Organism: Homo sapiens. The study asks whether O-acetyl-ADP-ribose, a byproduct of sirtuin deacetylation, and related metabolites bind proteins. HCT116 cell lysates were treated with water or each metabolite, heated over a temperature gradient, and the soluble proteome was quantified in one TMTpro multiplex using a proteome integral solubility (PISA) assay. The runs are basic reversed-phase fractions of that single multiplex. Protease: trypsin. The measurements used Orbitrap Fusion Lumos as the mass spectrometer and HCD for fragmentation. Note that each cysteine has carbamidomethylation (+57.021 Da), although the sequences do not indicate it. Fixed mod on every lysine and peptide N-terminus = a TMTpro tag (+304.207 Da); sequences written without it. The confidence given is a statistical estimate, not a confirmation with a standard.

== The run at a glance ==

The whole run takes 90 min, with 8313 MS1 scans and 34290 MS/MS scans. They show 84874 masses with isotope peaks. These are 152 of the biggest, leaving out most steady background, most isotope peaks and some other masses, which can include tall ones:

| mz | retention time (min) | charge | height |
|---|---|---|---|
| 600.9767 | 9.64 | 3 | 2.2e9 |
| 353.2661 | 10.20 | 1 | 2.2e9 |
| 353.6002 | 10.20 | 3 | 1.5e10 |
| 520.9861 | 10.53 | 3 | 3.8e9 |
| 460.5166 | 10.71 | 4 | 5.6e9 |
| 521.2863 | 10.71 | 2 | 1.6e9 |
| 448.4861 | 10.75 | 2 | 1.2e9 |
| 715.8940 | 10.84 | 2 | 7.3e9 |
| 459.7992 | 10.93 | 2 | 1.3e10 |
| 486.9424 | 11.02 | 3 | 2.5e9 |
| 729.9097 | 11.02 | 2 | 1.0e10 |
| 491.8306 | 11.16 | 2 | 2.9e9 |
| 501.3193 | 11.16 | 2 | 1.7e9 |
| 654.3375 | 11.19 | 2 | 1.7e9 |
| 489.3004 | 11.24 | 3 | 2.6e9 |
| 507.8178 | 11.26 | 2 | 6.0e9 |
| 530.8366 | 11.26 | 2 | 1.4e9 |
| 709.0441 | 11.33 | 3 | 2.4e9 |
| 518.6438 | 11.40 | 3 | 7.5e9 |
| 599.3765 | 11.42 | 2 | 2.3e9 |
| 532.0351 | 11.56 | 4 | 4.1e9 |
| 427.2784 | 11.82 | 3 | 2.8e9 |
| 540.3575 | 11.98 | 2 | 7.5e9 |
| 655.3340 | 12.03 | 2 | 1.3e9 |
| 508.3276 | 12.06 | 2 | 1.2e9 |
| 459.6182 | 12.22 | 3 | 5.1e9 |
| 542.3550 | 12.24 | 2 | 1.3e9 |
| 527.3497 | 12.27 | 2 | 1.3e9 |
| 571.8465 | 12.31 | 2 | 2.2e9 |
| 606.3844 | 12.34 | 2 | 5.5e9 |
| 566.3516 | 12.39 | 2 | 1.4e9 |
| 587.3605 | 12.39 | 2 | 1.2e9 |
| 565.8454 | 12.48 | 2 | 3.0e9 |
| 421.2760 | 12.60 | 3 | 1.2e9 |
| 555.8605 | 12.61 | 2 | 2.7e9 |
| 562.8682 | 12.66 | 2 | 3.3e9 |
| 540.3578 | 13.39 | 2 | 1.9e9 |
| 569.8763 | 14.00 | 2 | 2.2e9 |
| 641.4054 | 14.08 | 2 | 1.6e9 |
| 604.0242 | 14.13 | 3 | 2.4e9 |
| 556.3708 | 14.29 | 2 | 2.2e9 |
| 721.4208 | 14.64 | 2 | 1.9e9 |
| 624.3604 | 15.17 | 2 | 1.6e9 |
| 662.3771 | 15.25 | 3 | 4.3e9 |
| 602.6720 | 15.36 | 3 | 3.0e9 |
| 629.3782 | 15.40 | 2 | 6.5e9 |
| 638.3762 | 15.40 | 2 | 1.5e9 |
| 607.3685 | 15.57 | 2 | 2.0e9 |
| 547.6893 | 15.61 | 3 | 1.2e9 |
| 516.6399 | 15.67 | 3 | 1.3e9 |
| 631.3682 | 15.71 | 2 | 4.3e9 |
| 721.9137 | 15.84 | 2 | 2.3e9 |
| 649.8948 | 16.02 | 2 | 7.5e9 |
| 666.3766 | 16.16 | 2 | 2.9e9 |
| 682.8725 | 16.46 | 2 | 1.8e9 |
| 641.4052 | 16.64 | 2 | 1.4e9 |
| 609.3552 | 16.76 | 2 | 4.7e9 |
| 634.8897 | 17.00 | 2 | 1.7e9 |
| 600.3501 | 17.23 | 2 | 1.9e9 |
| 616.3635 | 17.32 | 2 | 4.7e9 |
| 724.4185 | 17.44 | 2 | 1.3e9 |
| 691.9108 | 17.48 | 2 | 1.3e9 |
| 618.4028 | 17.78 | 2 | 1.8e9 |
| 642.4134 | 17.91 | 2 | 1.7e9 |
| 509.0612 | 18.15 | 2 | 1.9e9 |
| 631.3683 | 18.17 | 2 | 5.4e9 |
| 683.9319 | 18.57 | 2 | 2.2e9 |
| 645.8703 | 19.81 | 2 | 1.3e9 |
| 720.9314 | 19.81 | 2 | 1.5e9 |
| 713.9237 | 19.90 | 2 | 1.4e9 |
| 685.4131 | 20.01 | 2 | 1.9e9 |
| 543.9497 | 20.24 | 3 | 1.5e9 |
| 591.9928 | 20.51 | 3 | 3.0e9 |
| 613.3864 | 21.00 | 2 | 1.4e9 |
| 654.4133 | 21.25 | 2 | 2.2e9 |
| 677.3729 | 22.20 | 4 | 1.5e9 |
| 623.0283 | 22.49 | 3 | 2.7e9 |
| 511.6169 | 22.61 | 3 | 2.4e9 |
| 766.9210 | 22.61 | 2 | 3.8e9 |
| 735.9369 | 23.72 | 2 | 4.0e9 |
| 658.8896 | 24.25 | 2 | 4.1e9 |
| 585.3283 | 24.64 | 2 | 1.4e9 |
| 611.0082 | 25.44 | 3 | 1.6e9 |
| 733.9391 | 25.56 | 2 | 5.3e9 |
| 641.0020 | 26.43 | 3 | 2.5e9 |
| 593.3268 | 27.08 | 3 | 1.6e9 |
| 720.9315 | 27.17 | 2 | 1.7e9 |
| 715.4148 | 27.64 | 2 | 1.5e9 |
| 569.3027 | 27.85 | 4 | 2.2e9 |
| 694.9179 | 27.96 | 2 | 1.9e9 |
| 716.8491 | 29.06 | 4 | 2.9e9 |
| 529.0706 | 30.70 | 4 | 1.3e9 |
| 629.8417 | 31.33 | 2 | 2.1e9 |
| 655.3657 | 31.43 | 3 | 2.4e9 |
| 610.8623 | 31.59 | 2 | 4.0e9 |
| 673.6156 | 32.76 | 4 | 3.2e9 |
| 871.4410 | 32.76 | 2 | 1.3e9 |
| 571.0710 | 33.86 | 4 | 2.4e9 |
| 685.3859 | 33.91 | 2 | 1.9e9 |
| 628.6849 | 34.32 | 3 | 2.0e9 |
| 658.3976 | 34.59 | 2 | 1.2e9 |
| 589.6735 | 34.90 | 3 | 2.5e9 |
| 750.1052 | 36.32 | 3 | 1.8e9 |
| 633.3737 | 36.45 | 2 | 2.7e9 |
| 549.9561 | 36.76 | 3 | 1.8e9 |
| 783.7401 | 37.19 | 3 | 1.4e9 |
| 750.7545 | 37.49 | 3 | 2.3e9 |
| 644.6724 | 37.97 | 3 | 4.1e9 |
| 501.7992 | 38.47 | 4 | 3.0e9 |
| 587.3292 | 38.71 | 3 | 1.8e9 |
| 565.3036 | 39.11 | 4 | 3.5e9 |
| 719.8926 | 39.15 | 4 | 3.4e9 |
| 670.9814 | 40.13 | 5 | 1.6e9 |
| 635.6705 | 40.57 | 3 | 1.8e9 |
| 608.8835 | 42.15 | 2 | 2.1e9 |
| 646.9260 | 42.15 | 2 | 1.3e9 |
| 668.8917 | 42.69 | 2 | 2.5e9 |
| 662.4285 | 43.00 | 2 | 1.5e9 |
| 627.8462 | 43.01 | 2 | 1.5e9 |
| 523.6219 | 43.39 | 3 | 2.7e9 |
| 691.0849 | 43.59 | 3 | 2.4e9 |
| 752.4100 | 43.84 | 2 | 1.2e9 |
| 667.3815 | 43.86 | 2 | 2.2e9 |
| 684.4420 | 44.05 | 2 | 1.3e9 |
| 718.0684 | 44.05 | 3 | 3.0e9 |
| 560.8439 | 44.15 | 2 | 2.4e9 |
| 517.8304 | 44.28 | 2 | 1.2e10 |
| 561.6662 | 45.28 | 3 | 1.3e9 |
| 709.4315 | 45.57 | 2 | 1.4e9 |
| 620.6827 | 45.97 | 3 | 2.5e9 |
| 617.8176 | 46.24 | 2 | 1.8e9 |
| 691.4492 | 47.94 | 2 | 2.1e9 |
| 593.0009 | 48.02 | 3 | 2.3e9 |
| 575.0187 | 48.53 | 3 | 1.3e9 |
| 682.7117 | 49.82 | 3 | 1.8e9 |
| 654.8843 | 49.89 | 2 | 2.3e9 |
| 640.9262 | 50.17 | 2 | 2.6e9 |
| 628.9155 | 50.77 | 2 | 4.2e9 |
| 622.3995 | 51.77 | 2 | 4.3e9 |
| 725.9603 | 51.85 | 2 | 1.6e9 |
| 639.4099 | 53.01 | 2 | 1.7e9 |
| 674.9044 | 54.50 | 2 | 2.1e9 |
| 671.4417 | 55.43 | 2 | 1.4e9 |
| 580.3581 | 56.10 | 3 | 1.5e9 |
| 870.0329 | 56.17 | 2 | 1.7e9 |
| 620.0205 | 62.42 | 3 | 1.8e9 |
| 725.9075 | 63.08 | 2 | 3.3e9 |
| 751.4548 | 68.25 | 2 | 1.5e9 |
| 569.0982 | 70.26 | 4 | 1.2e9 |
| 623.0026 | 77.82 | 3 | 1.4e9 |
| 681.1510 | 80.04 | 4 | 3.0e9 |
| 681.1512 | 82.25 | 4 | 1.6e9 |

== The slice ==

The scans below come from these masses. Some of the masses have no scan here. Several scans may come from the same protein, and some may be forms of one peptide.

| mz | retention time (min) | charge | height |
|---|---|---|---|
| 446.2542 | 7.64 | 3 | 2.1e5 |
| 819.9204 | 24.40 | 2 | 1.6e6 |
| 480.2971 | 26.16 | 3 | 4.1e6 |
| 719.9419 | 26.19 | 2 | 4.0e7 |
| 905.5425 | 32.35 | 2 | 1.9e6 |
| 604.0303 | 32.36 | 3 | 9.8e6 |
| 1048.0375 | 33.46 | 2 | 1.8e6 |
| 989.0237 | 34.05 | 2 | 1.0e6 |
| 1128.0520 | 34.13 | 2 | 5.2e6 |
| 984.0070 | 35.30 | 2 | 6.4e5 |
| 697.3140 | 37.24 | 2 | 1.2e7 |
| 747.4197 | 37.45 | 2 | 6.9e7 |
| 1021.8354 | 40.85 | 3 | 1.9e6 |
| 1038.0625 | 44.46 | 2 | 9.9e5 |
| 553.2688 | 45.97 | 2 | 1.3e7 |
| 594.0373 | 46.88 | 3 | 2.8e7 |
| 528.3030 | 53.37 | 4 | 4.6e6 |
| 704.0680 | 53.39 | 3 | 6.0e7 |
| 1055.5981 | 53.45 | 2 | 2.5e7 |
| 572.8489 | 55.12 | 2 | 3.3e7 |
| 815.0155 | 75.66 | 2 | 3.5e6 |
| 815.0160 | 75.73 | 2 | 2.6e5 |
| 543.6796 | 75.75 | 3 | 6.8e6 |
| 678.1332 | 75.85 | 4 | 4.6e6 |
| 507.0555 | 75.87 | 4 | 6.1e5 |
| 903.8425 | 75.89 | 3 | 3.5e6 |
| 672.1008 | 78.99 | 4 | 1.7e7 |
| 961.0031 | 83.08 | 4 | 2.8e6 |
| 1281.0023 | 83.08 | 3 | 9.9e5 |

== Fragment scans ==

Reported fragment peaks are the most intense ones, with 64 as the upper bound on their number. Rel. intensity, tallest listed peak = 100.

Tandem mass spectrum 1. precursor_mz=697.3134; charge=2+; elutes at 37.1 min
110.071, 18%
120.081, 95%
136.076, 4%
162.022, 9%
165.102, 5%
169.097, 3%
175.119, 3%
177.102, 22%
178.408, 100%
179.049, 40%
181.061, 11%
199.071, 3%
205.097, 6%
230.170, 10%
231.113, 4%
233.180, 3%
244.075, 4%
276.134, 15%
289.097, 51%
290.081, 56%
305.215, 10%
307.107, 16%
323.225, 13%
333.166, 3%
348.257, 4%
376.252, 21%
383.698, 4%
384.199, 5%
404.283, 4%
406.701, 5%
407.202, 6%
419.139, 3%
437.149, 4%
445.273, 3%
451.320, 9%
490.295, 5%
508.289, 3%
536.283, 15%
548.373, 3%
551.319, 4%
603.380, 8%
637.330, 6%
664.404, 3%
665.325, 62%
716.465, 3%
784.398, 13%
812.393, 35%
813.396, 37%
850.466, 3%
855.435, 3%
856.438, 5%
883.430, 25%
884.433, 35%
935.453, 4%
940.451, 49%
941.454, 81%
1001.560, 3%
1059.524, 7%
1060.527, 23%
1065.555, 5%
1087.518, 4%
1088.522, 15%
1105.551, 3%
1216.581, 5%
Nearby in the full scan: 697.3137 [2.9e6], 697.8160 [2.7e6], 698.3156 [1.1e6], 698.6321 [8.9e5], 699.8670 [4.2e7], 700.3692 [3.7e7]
Call: ACEFAGFQC, near certain
From: Talin-1 (TLN1, Q9Y490)
Peak annotations:
m/z 120.081: immonium F
m/z 177.102: internal GF-CO
m/z 179.049: y1
m/z 205.097: internal GF
m/z 276.134: internal FQ
m/z 289.097: y2-H2O
m/z 290.081: y2-NH3
m/z 305.215: tag ion
m/z 307.107: y2
m/z 348.257: a1
m/z 376.252: b1
m/z 437.149: y3-NH3
m/z 508.289: a2
m/z 536.283: b2
m/z 637.330: a3
m/z 665.325: b3
m/z 784.398: a4
m/z 812.393: b4
m/z 813.396: b4 iso1
m/z 855.435: a5
m/z 883.430: b5
m/z 940.451: b6
m/z 1059.524: a7
m/z 1087.518: b7

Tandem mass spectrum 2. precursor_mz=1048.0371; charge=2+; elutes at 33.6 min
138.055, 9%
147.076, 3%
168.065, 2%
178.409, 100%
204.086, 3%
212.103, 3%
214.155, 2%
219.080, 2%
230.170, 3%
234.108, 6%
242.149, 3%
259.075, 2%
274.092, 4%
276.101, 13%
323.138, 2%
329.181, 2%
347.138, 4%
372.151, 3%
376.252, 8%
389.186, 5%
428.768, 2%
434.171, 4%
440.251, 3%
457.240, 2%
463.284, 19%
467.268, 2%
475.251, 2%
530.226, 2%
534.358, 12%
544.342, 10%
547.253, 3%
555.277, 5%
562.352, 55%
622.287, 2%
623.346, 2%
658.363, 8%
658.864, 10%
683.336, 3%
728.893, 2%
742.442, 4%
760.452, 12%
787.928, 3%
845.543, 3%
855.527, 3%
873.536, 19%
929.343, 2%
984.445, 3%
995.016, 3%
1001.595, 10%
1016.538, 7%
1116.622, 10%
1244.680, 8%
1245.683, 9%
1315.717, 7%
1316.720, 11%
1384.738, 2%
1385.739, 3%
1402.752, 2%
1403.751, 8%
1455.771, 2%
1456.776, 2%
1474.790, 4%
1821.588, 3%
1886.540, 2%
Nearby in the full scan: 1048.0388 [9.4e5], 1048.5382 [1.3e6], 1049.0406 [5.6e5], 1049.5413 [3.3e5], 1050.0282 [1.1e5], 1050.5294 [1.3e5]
Call: ASVPTIQDQASAM[+15.9949]QLSQ, near certain
From: Talin-1 (TLN1, Q9Y490)
Peak annotations:
m/z 147.076: y1
m/z 214.155: internal IQ-CO
m/z 219.080: internal AM[+15.9949]
m/z 234.108: y2
m/z 242.149: internal IQ
m/z 276.101: internal M[+15.9949]Q
m/z 329.181: y3-H2O
m/z 347.138: internal AM[+15.9949]Q
m/z 372.151: internal QDQ
m/z 376.252: b1
m/z 389.186: internal M[+15.9949]QL
m/z 434.171: internal SAM[+15.9949]Q
m/z 440.251: internal PTIQ
m/z 457.240: y4-H2O
m/z 463.284: b2
m/z 475.251: y4
m/z 534.358: a3
m/z 544.342: b3-H2O
m/z 555.277: internal PTIQD
m/z 562.352: b3
m/z 622.287: y5
m/z 683.336: internal PTIQDQ
m/z 742.442: b5-H2O
m/z 760.452: b5
m/z 845.543: a6
m/z 855.527: b6-H2O
m/z 873.536: b6
m/z 1001.595: b7
m/z 1116.622: b8
m/z 1244.680: b9
m/z 1245.683: b9 iso1
m/z 1315.717: b10
m/z 1316.720: b10 iso1
m/z 1384.738: b11-H2O
m/z 1385.739: b11-H2O iso1
m/z 1402.752: b11
m/z 1455.771: b12-H2O
m/z 1456.776: b12-H2O iso1

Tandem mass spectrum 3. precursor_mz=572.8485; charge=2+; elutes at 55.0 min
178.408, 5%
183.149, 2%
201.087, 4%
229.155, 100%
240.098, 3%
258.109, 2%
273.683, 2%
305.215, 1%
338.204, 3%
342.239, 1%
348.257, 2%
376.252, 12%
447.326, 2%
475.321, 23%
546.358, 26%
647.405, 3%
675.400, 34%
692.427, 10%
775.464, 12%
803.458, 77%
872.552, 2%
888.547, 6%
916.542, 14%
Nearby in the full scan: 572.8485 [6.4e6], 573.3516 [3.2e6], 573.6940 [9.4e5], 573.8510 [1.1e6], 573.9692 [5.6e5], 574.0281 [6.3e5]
Call: AVAEQIPL, near certain
From: Talin-1 (TLN1, Q9Y490)
Peak annotations:
m/z 201.087: internal AE
m/z 229.155: y2
m/z 240.098: internal EQ-H2O
m/z 258.109: internal EQ
m/z 305.215: tag ion
m/z 342.239: y3
m/z 348.257: a1
m/z 376.252: b1
m/z 447.326: a2
m/z 475.321: b2
m/z 546.358: b3
m/z 647.405: a4
m/z 675.400: b4
m/z 775.464: a5
m/z 803.458: b5
m/z 888.547: a6
m/z 916.542: b6

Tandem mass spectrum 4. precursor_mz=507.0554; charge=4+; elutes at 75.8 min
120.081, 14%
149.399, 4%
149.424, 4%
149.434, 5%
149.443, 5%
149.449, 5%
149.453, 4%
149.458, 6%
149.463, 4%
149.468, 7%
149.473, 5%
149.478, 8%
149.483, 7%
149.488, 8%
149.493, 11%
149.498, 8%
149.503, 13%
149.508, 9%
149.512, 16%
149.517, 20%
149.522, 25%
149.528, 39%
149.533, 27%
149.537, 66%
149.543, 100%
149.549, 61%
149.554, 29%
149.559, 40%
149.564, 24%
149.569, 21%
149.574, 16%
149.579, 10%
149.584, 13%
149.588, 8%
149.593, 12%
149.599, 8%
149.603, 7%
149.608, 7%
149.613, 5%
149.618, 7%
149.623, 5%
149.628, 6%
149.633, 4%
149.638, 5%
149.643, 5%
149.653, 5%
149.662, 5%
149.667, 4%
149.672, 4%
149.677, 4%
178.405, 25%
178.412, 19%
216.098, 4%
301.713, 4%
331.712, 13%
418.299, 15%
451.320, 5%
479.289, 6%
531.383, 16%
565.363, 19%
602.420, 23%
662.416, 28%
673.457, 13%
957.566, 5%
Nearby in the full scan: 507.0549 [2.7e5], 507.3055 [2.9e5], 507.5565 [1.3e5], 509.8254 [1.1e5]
Call: LIAASQSFLQPGGK, near certain
From: Talin-1 (TLN1, Q9Y490)
Peak annotations:
m/z 120.081: immonium F
m/z 331.712: y4^2
m/z 418.299: b1
m/z 451.320: y1
m/z 531.383: b2
m/z 565.363: y3
m/z 602.420: b3
m/z 662.416: y4
m/z 673.457: b4
m/z 957.566: b7-H2O

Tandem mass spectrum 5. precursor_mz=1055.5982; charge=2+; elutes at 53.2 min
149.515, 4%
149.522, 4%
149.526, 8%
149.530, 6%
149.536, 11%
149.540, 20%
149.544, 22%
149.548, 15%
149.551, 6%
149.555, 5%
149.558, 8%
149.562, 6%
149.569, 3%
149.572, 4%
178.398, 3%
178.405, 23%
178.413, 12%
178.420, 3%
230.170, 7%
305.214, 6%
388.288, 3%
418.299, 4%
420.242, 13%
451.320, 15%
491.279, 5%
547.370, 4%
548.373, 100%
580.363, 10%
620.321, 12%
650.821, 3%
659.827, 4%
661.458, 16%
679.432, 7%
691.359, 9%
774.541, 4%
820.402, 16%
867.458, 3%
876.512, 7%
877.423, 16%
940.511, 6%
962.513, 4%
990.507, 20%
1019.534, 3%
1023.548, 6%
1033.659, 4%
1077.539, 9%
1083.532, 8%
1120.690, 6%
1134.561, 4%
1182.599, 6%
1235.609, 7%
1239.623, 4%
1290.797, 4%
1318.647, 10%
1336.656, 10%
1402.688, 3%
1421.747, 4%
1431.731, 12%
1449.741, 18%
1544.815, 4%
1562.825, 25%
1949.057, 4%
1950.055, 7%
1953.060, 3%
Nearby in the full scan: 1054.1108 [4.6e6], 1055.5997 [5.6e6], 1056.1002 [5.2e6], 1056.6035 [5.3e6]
Call: DAEAEGLSGTTLLPK, near certain
From: Prenylated Rab acceptor protein 1 (RABAC1, Q9UI14)
Peak annotations:
m/z 305.214: tag ion
m/z 420.242: b1
m/z 451.320: y1
m/z 491.279: b2
m/z 548.373: y2
m/z 620.321: b3
m/z 661.458: y3
m/z 691.359: b4
m/z 774.541: y4
m/z 820.402: b5
m/z 877.423: b6
m/z 962.513: a7
m/z 990.507: b7
m/z 1033.659: y7
m/z 1077.539: b8
m/z 1120.690: y8
m/z 1134.561: b9
m/z 1235.609: b10
m/z 1290.797: y10
m/z 1318.647: b11-H2O
m/z 1336.656: b11
m/z 1421.747: a12
m/z 1431.731: b12-H2O
m/z 1449.741: b12
m/z 1544.815: b13-H2O
m/z 1562.825: b13

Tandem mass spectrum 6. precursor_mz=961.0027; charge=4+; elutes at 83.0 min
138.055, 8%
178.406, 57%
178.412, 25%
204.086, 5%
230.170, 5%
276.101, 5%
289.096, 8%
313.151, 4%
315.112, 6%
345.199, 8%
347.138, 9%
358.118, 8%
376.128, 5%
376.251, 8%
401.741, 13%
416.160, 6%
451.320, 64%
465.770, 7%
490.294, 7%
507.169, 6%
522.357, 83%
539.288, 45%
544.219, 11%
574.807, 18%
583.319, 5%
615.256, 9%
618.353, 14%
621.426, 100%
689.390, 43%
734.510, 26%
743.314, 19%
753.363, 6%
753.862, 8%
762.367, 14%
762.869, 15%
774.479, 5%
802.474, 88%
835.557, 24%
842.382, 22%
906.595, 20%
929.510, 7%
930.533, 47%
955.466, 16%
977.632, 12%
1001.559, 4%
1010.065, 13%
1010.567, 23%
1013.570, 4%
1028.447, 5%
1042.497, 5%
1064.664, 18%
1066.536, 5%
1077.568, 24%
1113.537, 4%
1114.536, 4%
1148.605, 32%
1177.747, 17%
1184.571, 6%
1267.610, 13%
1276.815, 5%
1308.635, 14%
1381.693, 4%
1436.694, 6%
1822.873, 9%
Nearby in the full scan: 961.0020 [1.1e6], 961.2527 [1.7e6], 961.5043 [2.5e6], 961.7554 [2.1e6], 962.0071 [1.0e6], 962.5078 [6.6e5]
Call: ANQAIQM[+15.9949]ACQSLGEPGCTQAQVLSAATIVAK, near certain
From: Talin-1 (TLN1, Q9Y490)
Peak annotations:
m/z 276.101: internal QM[+15.9949]
m/z 289.096: internal CQ
m/z 315.112: internal PGC
m/z 347.138: internal QM[+15.9949]A
m/z 358.118: internal CQS-H2O
m/z 376.128: internal CQS
m/z 376.251: b1
m/z 416.160: internal PGCT
m/z 451.320: y1
m/z 490.294: b2
m/z 507.169: internal QM[+15.9949]AC
m/z 522.357: y2
m/z 544.219: internal PGCTQ
m/z 615.256: internal PGCTQA
m/z 618.353: b3
m/z 621.426: y3
m/z 689.390: b4
m/z 734.510: y4
m/z 774.479: a5
m/z 802.474: b5
m/z 835.557: y5
m/z 906.595: y6
m/z 930.533: b6
m/z 977.632: y7
m/z 1001.559: y17-NH3^2
m/z 1010.065: y17^2
m/z 1010.567: y17^2 iso1
m/z 1013.570: b7-CH4SO
m/z 1064.664: y8
m/z 1077.568: b7
m/z 1148.605: b8
m/z 1177.747: y9
m/z 1276.815: y10
m/z 1308.635: b9
m/z 1436.694: b10
m/z 1822.873: b14

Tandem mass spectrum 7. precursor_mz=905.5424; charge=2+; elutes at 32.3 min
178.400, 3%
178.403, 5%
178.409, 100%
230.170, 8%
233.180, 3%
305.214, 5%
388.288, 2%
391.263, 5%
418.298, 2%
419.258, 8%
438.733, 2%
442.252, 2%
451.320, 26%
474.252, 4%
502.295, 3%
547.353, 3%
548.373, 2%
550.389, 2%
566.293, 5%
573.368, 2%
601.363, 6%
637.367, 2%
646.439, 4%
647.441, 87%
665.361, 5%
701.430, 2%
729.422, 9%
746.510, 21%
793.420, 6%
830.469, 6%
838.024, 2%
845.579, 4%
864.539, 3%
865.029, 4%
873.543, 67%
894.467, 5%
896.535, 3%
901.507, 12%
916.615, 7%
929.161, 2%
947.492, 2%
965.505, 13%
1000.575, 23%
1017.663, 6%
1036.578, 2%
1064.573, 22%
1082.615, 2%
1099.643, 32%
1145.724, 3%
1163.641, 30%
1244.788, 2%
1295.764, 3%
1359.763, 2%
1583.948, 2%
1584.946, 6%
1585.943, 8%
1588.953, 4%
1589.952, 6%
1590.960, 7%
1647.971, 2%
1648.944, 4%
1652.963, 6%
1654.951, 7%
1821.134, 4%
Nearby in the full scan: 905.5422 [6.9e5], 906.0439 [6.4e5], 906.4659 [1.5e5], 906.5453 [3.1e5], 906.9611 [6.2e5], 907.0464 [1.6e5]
Call: NM[+15.9949]VQTAVVPVK, near certain
From: Nuclear inhibitor of protein phosphatase 1 (PPP1R8, Q12972)
Peak annotations:
m/z 305.214: tag ion
m/z 391.263: a1
m/z 419.258: b1
m/z 451.320: y1
m/z 502.295: b2-CH4SO
m/z 550.389: y2
m/z 566.293: b2
m/z 573.368: y8^2
m/z 601.363: b3-CH4SO
m/z 637.367: a3
m/z 647.441: y3
m/z 665.361: b3
m/z 729.422: b4-CH4SO
m/z 746.510: y4
m/z 793.420: b4
m/z 830.469: b5-CH4SO
m/z 845.579: y5
m/z 873.543: precursor-CH4SO^2
m/z 894.467: b5
m/z 896.535: precursor-H2O^2
m/z 901.507: b6-CH4SO
m/z 916.615: y6
m/z 947.492: b6-H2O
m/z 965.505: b6
m/z 1000.575: b7-CH4SO
m/z 1017.663: y7
m/z 1036.578: a7
m/z 1064.573: b7
m/z 1099.643: b8-CH4SO
m/z 1145.724: y8
m/z 1163.641: b8
m/z 1244.788: y9
m/z 1295.764: b10-CH4SO
m/z 1359.763: b10

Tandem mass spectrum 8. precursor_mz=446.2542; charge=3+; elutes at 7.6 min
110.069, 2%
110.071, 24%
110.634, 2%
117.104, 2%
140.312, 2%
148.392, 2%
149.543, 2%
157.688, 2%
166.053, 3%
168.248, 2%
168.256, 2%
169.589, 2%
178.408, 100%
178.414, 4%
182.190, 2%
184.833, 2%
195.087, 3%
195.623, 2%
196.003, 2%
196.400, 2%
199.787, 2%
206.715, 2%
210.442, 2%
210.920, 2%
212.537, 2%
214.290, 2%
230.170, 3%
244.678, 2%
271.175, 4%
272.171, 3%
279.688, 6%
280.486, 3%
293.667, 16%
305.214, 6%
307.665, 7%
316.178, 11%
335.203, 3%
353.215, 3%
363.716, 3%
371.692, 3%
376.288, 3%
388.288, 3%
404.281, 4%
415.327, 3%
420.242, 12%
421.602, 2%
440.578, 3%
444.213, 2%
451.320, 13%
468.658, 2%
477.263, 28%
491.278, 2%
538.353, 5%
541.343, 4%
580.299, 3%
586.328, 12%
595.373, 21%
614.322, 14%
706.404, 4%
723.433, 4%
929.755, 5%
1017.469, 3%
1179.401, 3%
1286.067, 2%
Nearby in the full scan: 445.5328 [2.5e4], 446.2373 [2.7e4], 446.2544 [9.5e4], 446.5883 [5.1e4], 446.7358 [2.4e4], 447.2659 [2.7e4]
Call: DGHQGSK, near certain
From: F-actin-uncapping protein LRRC16A (CARMIL1, Q5VZK9)
Peak annotations:
m/z 110.071: immonium H
m/z 305.214: tag ion
m/z 307.665: b3^2
m/z 353.215: y4-H2O^2
m/z 371.692: b4^2
m/z 420.242: b1
m/z 440.578: precursor-NH3^3
m/z 451.320: y1
m/z 477.263: b2
m/z 538.353: y2
m/z 586.328: a3
m/z 595.373: y3
m/z 614.322: b3
m/z 706.404: y4-NH3
m/z 723.433: y4

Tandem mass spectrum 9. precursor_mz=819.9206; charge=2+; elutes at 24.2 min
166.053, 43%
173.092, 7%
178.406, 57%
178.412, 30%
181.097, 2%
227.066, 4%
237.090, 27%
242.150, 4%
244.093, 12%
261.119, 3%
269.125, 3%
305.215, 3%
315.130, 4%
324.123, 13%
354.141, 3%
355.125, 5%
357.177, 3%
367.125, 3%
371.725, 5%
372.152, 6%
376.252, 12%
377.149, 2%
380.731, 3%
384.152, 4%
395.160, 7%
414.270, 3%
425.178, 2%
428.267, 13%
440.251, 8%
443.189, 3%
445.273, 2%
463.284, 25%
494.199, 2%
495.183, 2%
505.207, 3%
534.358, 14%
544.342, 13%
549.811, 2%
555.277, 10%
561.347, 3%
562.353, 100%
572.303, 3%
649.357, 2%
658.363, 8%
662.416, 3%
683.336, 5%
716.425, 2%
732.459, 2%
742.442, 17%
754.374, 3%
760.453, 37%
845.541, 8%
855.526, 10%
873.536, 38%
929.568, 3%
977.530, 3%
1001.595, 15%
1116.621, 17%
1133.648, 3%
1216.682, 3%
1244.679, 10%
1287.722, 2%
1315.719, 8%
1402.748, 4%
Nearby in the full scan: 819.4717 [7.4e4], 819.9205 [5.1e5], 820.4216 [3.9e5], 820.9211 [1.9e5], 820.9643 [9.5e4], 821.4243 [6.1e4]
Relative to scan 2, the neutral mass is about 456.23 Da lighter. Recurring here: scan 2's b3, b5, b6, b7, b8, b9, b10 and b11. Moved by the same mass: scan 2's y5 to 166.053 (y1 here).
Call: ASVPTIQDQASAM[+15.9949], near certain
From: Talin-1 (TLN1, Q9Y490)
Peak annotations:
m/z 166.053: y1
m/z 173.092: y2-CH4SO
m/z 237.090: y2
m/z 242.150: internal IQ
m/z 244.093: internal QD
m/z 305.215: tag ion
m/z 315.130: internal DQA
m/z 324.123: y3
m/z 357.177: internal IQD
m/z 372.152: internal QDQ
m/z 376.252: b1
m/z 377.149: y4-H2O
m/z 395.160: y4
m/z 440.251: internal PTIQ
m/z 443.189: internal QDQA
m/z 445.273: b2-H2O
m/z 463.284: b2
m/z 505.207: y5-H2O
m/z 534.358: a3
m/z 544.342: b3-H2O
m/z 555.277: internal PTIQD
m/z 562.353: b3
m/z 683.336: internal PTIQDQ
m/z 732.459: a5
m/z 742.442: b5-H2O
m/z 760.453: b5
m/z 845.541: a6
m/z 855.526: b6-H2O
m/z 873.536: b6
m/z 1001.595: b7
m/z 1116.621: b8
m/z 1216.682: a9
m/z 1244.679: b9
m/z 1287.722: a10
m/z 1315.719: b10
m/z 1402.748: b11

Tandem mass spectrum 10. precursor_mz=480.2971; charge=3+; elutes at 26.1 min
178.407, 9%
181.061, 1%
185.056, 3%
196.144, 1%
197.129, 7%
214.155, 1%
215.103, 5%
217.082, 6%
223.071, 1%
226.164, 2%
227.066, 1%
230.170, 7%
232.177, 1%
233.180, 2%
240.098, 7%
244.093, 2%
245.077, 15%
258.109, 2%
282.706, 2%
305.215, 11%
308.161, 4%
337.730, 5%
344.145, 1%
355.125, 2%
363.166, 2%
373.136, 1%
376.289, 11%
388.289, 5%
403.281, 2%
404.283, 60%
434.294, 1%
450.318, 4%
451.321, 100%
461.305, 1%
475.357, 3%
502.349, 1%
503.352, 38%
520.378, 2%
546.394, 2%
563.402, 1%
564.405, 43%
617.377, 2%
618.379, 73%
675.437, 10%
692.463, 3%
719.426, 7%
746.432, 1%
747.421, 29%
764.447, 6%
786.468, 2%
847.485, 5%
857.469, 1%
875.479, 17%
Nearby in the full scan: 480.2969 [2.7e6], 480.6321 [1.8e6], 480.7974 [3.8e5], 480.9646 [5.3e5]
Call: VVDEQLK, very likely
From: F-actin-uncapping protein LRRC16A (CARMIL1, Q5VZK9)
Peak annotations:
m/z 215.103: internal VD
m/z 217.082: internal DE-CO
m/z 226.164: y1^2
m/z 227.066: internal DE-H2O
m/z 240.098: internal EQ-H2O
m/z 245.077: internal DE
m/z 258.109: internal EQ
m/z 282.706: y2^2
m/z 305.215: tag ion
m/z 344.145: internal VDE
m/z 355.125: internal DEQ-H2O
m/z 373.136: internal DEQ
m/z 376.289: a1
m/z 404.283: b1
m/z 434.294: y1-NH3
m/z 451.321: y1
m/z 475.357: a2
m/z 503.352: b2
m/z 546.394: y2-H2O
m/z 564.405: y2
m/z 618.379: b3
m/z 675.437: y3-NH3
m/z 692.463: y3
m/z 719.426: a4
m/z 747.421: b4
m/z 847.485: a5
m/z 857.469: b5-H2O
m/z 875.479: b5

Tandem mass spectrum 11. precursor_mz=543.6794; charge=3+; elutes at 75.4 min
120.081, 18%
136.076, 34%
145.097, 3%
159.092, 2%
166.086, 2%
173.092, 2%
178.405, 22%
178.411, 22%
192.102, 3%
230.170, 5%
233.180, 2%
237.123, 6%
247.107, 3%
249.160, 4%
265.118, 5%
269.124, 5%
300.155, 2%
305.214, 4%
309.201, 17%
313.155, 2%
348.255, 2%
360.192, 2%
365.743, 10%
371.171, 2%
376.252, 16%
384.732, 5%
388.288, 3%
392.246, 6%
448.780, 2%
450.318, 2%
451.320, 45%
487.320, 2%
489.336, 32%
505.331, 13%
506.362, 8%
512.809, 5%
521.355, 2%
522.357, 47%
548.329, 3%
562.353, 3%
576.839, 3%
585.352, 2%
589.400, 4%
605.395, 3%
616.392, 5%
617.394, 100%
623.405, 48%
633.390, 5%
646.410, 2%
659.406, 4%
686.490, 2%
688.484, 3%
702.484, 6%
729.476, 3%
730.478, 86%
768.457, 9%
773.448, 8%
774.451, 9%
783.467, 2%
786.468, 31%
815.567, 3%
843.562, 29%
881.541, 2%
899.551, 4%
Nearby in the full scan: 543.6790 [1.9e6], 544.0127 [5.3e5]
Call: ALQLLYTAK, near certain
From: Talin-1 (TLN1, Q9Y490)
Peak annotations:
m/z 136.076: immonium Y
m/z 145.097: internal TA-CO
m/z 173.092: internal TA
m/z 237.123: internal YT-CO
m/z 247.107: internal YT-H2O
m/z 265.118: internal YT
m/z 305.214: tag ion
m/z 348.255: a1
m/z 376.252: b1
m/z 384.732: y4-H2O^2
m/z 451.320: y1
m/z 489.336: b2
m/z 505.331: y2-NH3
m/z 522.357: y2
m/z 589.400: a3
m/z 605.395: y3-H2O
m/z 617.394: b3
m/z 623.405: y3
m/z 702.484: a4
m/z 730.478: b4
m/z 768.457: y4-H2O
m/z 786.468: y4
m/z 815.567: a5
m/z 843.562: b5
m/z 881.541: y5-H2O
m/z 899.551: y5

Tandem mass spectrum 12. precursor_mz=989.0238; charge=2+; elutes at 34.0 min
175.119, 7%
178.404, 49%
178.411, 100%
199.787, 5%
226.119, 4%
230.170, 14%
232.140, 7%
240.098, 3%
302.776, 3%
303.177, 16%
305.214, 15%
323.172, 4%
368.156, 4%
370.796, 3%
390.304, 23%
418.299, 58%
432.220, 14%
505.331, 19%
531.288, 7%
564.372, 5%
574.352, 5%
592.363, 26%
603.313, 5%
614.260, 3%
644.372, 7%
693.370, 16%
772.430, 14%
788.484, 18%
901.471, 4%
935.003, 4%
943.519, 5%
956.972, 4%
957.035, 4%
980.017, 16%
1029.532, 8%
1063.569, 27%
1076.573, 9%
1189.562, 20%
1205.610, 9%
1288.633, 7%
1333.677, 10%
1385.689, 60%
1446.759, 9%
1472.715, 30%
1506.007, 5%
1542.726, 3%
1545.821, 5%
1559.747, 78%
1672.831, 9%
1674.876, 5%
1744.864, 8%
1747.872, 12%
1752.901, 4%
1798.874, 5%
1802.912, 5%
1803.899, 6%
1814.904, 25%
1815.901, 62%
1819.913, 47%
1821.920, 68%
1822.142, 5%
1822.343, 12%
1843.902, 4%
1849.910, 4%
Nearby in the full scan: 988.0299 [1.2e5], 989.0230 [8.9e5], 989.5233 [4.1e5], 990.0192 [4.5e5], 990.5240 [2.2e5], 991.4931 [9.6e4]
Call: ISSPVCQEQLVEAGR, near certain
From: Talin-1 (TLN1, Q9Y490)
Peak annotations:
m/z 175.119: y1
m/z 232.140: y2
m/z 303.177: y3
m/z 305.214: tag ion
m/z 390.304: a1
m/z 418.299: b1
m/z 432.220: y4
m/z 505.331: b2
m/z 531.288: y5
m/z 564.372: a3
m/z 574.352: b3-H2O
m/z 592.363: b3
m/z 614.260: internal PVCQE
m/z 644.372: y6
m/z 772.430: y7
m/z 788.484: b5
m/z 901.471: y8
m/z 980.017: precursor-H2O^2
m/z 1029.532: y9
m/z 1076.573: b7
m/z 1189.562: y10
m/z 1205.610: b8
m/z 1288.633: y11
m/z 1333.677: b9
m/z 1385.689: y12
m/z 1446.759: b10
m/z 1472.715: y13
m/z 1542.726: y14-NH3
m/z 1545.821: b11
m/z 1559.747: y14
m/z 1674.876: b12
m/z 1802.912: b14

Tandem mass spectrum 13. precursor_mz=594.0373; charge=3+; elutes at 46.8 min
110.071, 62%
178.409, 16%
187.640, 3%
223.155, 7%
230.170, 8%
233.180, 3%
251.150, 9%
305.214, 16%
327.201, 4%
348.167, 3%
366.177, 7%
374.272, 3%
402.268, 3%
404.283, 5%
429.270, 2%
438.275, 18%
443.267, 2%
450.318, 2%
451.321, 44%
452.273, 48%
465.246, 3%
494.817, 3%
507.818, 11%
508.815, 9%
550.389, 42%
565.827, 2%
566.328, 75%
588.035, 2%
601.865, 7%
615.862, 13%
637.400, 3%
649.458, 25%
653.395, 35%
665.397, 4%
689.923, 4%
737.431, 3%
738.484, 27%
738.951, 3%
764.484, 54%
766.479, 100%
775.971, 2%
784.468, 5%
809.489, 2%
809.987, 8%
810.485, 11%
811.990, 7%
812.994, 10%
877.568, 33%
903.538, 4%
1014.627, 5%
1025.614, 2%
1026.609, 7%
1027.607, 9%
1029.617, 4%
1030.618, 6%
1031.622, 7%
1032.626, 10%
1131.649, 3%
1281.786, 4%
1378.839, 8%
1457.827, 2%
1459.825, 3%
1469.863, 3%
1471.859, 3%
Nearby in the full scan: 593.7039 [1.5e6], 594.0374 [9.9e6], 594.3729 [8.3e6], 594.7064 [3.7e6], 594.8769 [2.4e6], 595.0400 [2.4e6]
Call: PPPGLHLDVVK, near certain
From: Nuclear inhibitor of protein phosphatase 1 (PPP1R8, Q12972)
Peak annotations:
m/z 110.071: immonium H
m/z 223.155: internal LH-CO
m/z 251.150: internal LH
m/z 305.214: tag ion
m/z 366.177: internal HLD
m/z 374.272: a1
m/z 402.268: b1
m/z 443.267: b6-H2O^2
m/z 451.321: y1
m/z 452.273: b6^2
m/z 465.246: internal HLDV
m/z 507.818: y6^2
m/z 508.815: b7^2
m/z 550.389: y2
m/z 566.328: b8^2
m/z 588.035: precursor-H2O^3
m/z 615.862: b9^2
m/z 649.458: y3
m/z 653.395: b4
m/z 665.397: b10^2
m/z 689.923: y10^2
m/z 738.484: a5
m/z 764.484: y4
m/z 766.479: b5
m/z 877.568: y5
m/z 903.538: b6
m/z 1014.627: y6
m/z 1131.649: b8
m/z 1281.786: y9
m/z 1378.839: y10

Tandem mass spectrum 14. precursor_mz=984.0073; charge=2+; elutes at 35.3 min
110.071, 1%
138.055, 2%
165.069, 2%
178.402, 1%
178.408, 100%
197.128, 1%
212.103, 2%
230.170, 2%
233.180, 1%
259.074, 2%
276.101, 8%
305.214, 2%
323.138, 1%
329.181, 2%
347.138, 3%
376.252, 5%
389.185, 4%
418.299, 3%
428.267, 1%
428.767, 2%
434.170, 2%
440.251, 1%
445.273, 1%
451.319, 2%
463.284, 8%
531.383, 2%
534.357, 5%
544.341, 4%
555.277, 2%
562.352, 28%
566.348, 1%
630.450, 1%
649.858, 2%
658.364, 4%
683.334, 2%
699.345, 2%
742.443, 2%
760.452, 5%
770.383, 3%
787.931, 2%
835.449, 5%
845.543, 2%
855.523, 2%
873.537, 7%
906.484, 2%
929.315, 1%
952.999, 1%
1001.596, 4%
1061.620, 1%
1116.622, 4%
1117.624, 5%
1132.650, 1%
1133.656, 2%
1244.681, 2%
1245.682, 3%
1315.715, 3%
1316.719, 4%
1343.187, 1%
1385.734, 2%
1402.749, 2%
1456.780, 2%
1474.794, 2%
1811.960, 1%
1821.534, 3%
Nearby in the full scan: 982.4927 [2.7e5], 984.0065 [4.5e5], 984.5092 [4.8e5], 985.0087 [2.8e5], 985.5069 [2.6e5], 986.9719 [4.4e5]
Compared with scan 2, this peptide measures about 128.06 Da lighter. The peaks in common include that scan's b3, b5, b6, b7, b8, b9, b10 and b11.
Call: ASVPTIQDQASAM[+15.9949]QLS, near certain
From: Talin-1 (TLN1, Q9Y490)
Peak annotations:
m/z 305.214: tag ion
m/z 329.181: y3-H2O
m/z 347.138: internal AM[+15.9949]Q
m/z 376.252: b1
m/z 389.185: internal M[+15.9949]QL
m/z 434.170: internal SAM[+15.9949]Q
m/z 440.251: internal PTIQ
m/z 445.273: b2-H2O
m/z 463.284: b2
m/z 534.357: a3
m/z 544.341: b3-H2O
m/z 555.277: internal PTIQD
m/z 562.352: b3
m/z 683.334: internal PTIQDQ
m/z 742.443: b5-H2O
m/z 760.452: b5
m/z 845.543: a6
m/z 855.523: b6-H2O
m/z 873.537: b6
m/z 1001.596: b7
m/z 1116.622: b8
m/z 1117.624: b8 iso1
m/z 1244.681: b9
m/z 1315.715: b10
m/z 1316.719: b10 iso1
m/z 1385.734: b11-NH3
m/z 1402.749: b11

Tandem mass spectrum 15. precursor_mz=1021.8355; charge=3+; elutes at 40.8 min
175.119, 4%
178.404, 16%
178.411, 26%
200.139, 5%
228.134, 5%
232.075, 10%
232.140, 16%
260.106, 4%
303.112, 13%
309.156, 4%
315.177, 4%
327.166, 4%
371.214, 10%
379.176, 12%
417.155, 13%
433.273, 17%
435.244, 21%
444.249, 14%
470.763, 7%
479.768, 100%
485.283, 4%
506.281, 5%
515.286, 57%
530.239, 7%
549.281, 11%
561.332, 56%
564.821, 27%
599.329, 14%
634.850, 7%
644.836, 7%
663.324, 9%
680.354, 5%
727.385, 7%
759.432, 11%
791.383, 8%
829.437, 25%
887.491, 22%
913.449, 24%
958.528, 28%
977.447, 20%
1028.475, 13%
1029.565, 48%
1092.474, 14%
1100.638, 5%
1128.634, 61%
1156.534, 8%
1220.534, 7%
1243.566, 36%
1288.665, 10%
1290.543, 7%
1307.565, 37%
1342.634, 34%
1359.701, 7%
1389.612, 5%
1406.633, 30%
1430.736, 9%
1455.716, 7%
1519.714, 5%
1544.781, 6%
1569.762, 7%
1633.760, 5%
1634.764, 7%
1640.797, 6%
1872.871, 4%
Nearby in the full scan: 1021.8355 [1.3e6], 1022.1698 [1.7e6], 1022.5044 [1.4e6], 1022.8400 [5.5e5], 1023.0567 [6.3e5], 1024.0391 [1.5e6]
Call: QQPTQAAVCAANIVSQDGEQNGLM[+15.9949]GR, near certain
From: F-actin-uncapping protein LRRC16A (CARMIL1, Q5VZK9)
Peak annotations:
m/z 175.119: y1
m/z 200.139: internal NI-CO
m/z 228.134: internal NI
m/z 232.075: internal CA
m/z 232.140: y2
m/z 260.106: internal VC
m/z 303.112: internal CAA
m/z 309.156: internal QPT-H2O
m/z 315.177: y3-CH4SO
m/z 327.166: internal QPT
m/z 379.176: y3
m/z 417.155: internal CAAN
m/z 433.273: b1
m/z 485.283: y5-CH4SO
m/z 549.281: y5
m/z 561.332: b2
m/z 599.329: y6-CH4SO
m/z 663.324: y6
m/z 727.385: y7-CH4SO
m/z 759.432: b4
m/z 791.383: y7
m/z 887.491: b5
m/z 913.449: y9-CH4SO
m/z 958.528: b6
m/z 977.447: y9
m/z 1028.475: y10-CH4SO
m/z 1029.565: b7
m/z 1092.474: y10
m/z 1100.638: a8
m/z 1128.634: b8
m/z 1156.534: y11-CH4SO
m/z 1220.534: y11
m/z 1243.566: y24-NH3^2
m/z 1288.665: b9
m/z 1290.543: y12-NH3
m/z 1307.565: y12
m/z 1342.634: y13-CH4SO
m/z 1359.701: b10
m/z 1389.612: y13-NH3
m/z 1406.633: y13
m/z 1430.736: b11
m/z 1455.716: y14-CH4SO
m/z 1519.714: y14
m/z 1544.781: b12
m/z 1569.762: y15-CH4SO
m/z 1633.760: y15
m/z 1634.764: y15 iso1
m/z 1640.797: y16-CH4SO

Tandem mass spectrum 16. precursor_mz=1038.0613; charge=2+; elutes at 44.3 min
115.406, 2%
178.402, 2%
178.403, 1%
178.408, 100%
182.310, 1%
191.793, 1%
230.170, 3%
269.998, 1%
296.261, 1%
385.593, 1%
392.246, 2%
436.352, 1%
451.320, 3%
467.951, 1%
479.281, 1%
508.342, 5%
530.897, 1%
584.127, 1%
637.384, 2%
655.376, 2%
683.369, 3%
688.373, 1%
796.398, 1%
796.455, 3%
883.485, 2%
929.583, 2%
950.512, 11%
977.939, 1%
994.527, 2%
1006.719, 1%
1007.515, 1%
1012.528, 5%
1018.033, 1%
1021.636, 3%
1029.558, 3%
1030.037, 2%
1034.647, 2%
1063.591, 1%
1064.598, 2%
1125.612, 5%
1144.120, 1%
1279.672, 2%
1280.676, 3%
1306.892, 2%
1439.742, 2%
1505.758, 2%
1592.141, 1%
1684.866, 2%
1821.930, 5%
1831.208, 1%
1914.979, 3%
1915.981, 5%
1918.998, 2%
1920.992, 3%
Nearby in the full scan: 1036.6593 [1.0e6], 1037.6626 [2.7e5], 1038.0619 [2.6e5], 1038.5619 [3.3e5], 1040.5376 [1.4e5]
Call: SSGFISELPSEEGK, near certain
From: F-actin-uncapping protein LRRC16A (CARMIL1, Q5VZK9)
Peak annotations:
m/z 392.246: b1
m/z 451.320: y1
m/z 479.281: b2
m/z 508.342: y2
m/z 637.384: y3
m/z 655.376: a4
m/z 683.369: b4
m/z 688.373: y10-NH3^2
m/z 796.455: b5
m/z 883.485: b6
m/z 950.512: y6
m/z 994.527: b7-H2O
m/z 1012.528: b7
m/z 1029.558: precursor-NH3^2
m/z 1063.591: y7
m/z 1125.612: b8
m/z 1279.672: y9

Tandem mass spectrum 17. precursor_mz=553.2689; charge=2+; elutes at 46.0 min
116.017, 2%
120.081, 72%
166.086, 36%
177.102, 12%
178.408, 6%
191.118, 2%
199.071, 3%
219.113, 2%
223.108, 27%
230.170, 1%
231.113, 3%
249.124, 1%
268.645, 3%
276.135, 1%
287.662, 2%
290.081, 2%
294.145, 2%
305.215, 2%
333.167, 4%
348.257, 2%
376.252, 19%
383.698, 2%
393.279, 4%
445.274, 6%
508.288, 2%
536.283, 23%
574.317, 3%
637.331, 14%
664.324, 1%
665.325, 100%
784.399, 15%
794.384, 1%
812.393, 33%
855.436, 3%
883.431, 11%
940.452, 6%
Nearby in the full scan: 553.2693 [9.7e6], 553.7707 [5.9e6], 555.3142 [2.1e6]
Compared with scan 1, this peptide measures about 288.09 Da lighter. Recurring here: that scan's b1, b2, b3, b4, b5 and b6.
Call: ACEFAGF, near certain
From: Talin-1 (TLN1, Q9Y490)
Peak annotations:
m/z 120.081: immonium F
m/z 166.086: y1
m/z 191.118: internal FA-CO
m/z 219.113: internal FA
m/z 223.108: y2
m/z 276.135: y3-H2O
m/z 290.081: internal CE
m/z 294.145: y3
m/z 305.215: tag ion
m/z 348.257: a1
m/z 376.252: b1
m/z 508.288: a2
m/z 536.283: b2
m/z 637.331: a3
m/z 665.325: b3
m/z 784.399: a4
m/z 794.384: b4-H2O
m/z 812.393: b4
m/z 855.436: a5
m/z 883.431: b5
m/z 940.452: b6

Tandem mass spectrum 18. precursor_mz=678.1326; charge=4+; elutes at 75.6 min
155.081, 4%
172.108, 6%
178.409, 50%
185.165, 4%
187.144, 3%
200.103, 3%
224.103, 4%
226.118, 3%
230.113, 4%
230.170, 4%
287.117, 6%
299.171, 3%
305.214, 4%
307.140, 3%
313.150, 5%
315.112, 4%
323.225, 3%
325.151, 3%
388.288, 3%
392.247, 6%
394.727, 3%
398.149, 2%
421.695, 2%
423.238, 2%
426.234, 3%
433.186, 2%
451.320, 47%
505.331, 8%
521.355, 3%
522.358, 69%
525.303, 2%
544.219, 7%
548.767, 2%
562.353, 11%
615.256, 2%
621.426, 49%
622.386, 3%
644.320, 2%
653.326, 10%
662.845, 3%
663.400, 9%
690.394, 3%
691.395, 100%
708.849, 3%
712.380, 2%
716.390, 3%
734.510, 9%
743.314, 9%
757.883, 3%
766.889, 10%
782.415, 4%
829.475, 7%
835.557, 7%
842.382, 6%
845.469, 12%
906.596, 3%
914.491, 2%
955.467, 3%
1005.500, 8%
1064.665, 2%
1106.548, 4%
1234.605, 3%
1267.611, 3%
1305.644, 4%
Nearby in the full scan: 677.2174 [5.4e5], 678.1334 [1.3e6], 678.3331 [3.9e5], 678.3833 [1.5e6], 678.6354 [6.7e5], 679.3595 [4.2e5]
Relative to scan 6, this peptide measures about 1131.48 Da lighter. Shared peaks include scan 6's y1, y2, y3, y4, y5, y6 and y8. Shifted by that mass: scan 6's b14 to 691.395 (b4 here).
Call: SLGEPGCTQAQVLSAATIVAK, near certain
From: Talin-1 (TLN1, Q9Y490)
Peak annotations:
m/z 155.081: internal PG
m/z 172.108: internal QA-CO
m/z 200.103: internal QA
m/z 230.113: internal TQ
m/z 299.171: internal AQV
m/z 305.214: tag ion
m/z 315.112: internal PGC
m/z 392.247: b1
m/z 451.320: y1
m/z 505.331: b2
m/z 522.358: y2
m/z 544.219: internal PGCTQ
m/z 562.353: b3
m/z 615.256: internal PGCTQA
m/z 621.426: y3
m/z 663.400: a4
m/z 691.395: b4
m/z 734.510: y4
m/z 835.557: y5
m/z 845.469: b6
m/z 906.596: y6
m/z 1005.500: b7
m/z 1064.665: y8
m/z 1106.548: b8
m/z 1234.605: b9
m/z 1305.644: b10

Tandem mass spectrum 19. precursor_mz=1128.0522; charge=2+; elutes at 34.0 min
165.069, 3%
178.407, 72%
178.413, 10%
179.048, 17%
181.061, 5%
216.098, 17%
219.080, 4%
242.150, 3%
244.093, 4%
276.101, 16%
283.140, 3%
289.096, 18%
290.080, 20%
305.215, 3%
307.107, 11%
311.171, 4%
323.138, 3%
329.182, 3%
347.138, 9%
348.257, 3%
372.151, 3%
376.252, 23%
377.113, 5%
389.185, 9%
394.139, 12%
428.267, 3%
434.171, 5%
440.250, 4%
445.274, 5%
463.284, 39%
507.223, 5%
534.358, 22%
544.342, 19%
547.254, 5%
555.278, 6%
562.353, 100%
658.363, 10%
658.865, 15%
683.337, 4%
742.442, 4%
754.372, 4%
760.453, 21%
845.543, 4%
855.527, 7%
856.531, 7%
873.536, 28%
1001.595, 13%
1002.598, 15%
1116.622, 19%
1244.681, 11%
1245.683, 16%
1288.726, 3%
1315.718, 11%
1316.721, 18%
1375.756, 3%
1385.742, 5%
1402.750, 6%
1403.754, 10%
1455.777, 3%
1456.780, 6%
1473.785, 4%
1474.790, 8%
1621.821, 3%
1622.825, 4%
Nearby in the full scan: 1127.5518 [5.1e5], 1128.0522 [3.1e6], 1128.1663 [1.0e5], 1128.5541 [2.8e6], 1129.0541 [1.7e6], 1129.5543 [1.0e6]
Compared with scan 2, the neutral mass is about 160.03 Da heavier. Shared peaks include that scan's b3, b5, b6, b7, b8, b9, b10 and b11. Moved by the same mass: that scan's y1 to 307.107 (y2 here), y2 to 394.139 (y3 here).
Call: ASVPTIQDQASAM[+15.9949]QLSQC, near certain
From: Talin-1 (TLN1, Q9Y490)
Peak annotations:
m/z 179.048: y1
m/z 216.098: internal SQ
m/z 219.080: internal AM[+15.9949]
m/z 242.150: internal IQ
m/z 244.093: internal QD
m/z 276.101: internal M[+15.9949]Q
m/z 289.096: y2-H2O
m/z 290.080: y2-NH3
m/z 305.215: tag ion
m/z 307.107: y2
m/z 311.171: internal QLS-H2O
m/z 329.182: internal QLS
m/z 347.138: internal AM[+15.9949]Q
m/z 348.257: a1
m/z 372.151: internal QDQ
m/z 376.252: b1
m/z 377.113: y3-NH3
m/z 389.185: internal M[+15.9949]QL
m/z 394.139: y3
m/z 434.171: internal SAM[+15.9949]Q
m/z 440.250: internal PTIQ
m/z 445.274: b2-H2O
m/z 463.284: b2
m/z 507.223: y4
m/z 534.358: a3
m/z 544.342: b3-H2O
m/z 555.278: internal PTIQD
m/z 562.353: b3
m/z 683.337: internal PTIQDQ
m/z 742.442: b5-H2O
m/z 760.453: b5
m/z 845.543: a6
m/z 855.527: b6-H2O
m/z 856.531: b6-H2O iso1
m/z 873.536: b6
m/z 1001.595: b7
m/z 1002.598: b7 iso1
m/z 1116.622: b8
m/z 1244.681: b9
m/z 1245.683: b9 iso1
m/z 1315.718: b10
m/z 1402.750: b11
m/z 1403.754: b11 iso1
m/z 1455.777: b12-H2O
m/z 1473.785: b12

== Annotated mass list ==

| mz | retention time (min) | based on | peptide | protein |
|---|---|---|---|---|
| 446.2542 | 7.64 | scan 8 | DGHQGSK | CARMIL1 |
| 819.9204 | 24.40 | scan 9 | ASVPTIQDQASAM[+15.9949] | TLN1 |
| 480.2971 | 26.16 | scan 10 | VVDEQLK | CARMIL1 |
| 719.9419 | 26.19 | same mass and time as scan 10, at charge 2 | VVDEQLK | CARMIL1 |
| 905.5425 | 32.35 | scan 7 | NM[+15.9949]VQTAVVPVK | PPP1R8 |
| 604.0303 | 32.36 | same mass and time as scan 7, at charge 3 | NM[+15.9949]VQTAVVPVK | PPP1R8 |
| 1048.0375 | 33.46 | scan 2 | ASVPTIQDQASAM[+15.9949]QLSQ | TLN1 |
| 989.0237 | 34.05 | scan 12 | ISSPVCQEQLVEAGR | TLN1 |
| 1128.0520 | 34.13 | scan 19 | ASVPTIQDQASAM[+15.9949]QLSQC | TLN1 |
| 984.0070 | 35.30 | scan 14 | ASVPTIQDQASAM[+15.9949]QLS | TLN1 |
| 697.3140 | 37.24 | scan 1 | ACEFAGFQC | TLN1 |
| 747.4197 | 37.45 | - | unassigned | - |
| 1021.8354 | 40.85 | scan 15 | QQPTQAAVCAANIVSQDGEQNGLM[+15.9949]GR | CARMIL1 |
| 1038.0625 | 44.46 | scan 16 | SSGFISELPSEEGK | CARMIL1 |
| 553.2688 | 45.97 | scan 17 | ACEFAGF | TLN1 |
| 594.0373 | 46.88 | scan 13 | PPPGLHLDVVK | PPP1R8 |
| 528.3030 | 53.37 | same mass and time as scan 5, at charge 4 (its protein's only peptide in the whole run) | DAEAEGLSGTTLLPK | RABAC1 (rests on one peptide) |
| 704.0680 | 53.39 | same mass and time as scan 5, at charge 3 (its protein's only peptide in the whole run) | DAEAEGLSGTTLLPK | RABAC1 (rests on one peptide) |
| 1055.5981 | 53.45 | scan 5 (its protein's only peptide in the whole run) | DAEAEGLSGTTLLPK | RABAC1 (rests on one peptide) |
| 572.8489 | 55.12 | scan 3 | AVAEQIPL | TLN1 |
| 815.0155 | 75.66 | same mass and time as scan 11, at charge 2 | ALQLLYTAK | TLN1 |
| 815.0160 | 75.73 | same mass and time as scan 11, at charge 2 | ALQLLYTAK | TLN1 |
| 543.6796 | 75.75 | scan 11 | ALQLLYTAK | TLN1 |
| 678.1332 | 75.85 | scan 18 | SLGEPGCTQAQVLSAATIVAK | TLN1 |
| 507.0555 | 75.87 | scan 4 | LIAASQSFLQPGGK | TLN1 |
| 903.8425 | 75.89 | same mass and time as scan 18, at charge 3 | SLGEPGCTQAQVLSAATIVAK | TLN1 |
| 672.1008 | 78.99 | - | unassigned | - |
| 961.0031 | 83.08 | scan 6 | ANQAIQM[+15.9949]ACQSLGEPGCTQAQVLSAATIVAK | TLN1 |
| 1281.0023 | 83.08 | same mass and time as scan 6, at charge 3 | ANQAIQM[+15.9949]ACQSLGEPGCTQAQVLSAATIVAK | TLN1 |

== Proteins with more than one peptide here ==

- Scans 1, 2, 3, 4, 6, 9, 11, 12, 14, 17, 18 and 19: 12 peptides of Talin-1 (TLN1, Q9Y490). These scans cover residues 235-243, 727-741, 958-965, 986-999, 1006-1023, 1470-1500 and 1772-1780 of its 2541 residues.
- Scans 7 and 13: 2 peptides of Nuclear inhibitor of protein phosphatase 1 (PPP1R8, Q12972). These scans cover residues 23-33 and 224-234 of its 351 residues.
- Scans 8, 10, 15 and 16: 4 peptides of F-actin-uncapping protein LRRC16A (CARMIL1, Q5VZK9). These scans cover residues 770-776, 967-980, 996-1021 and 1350-1356 of its 1371 residues.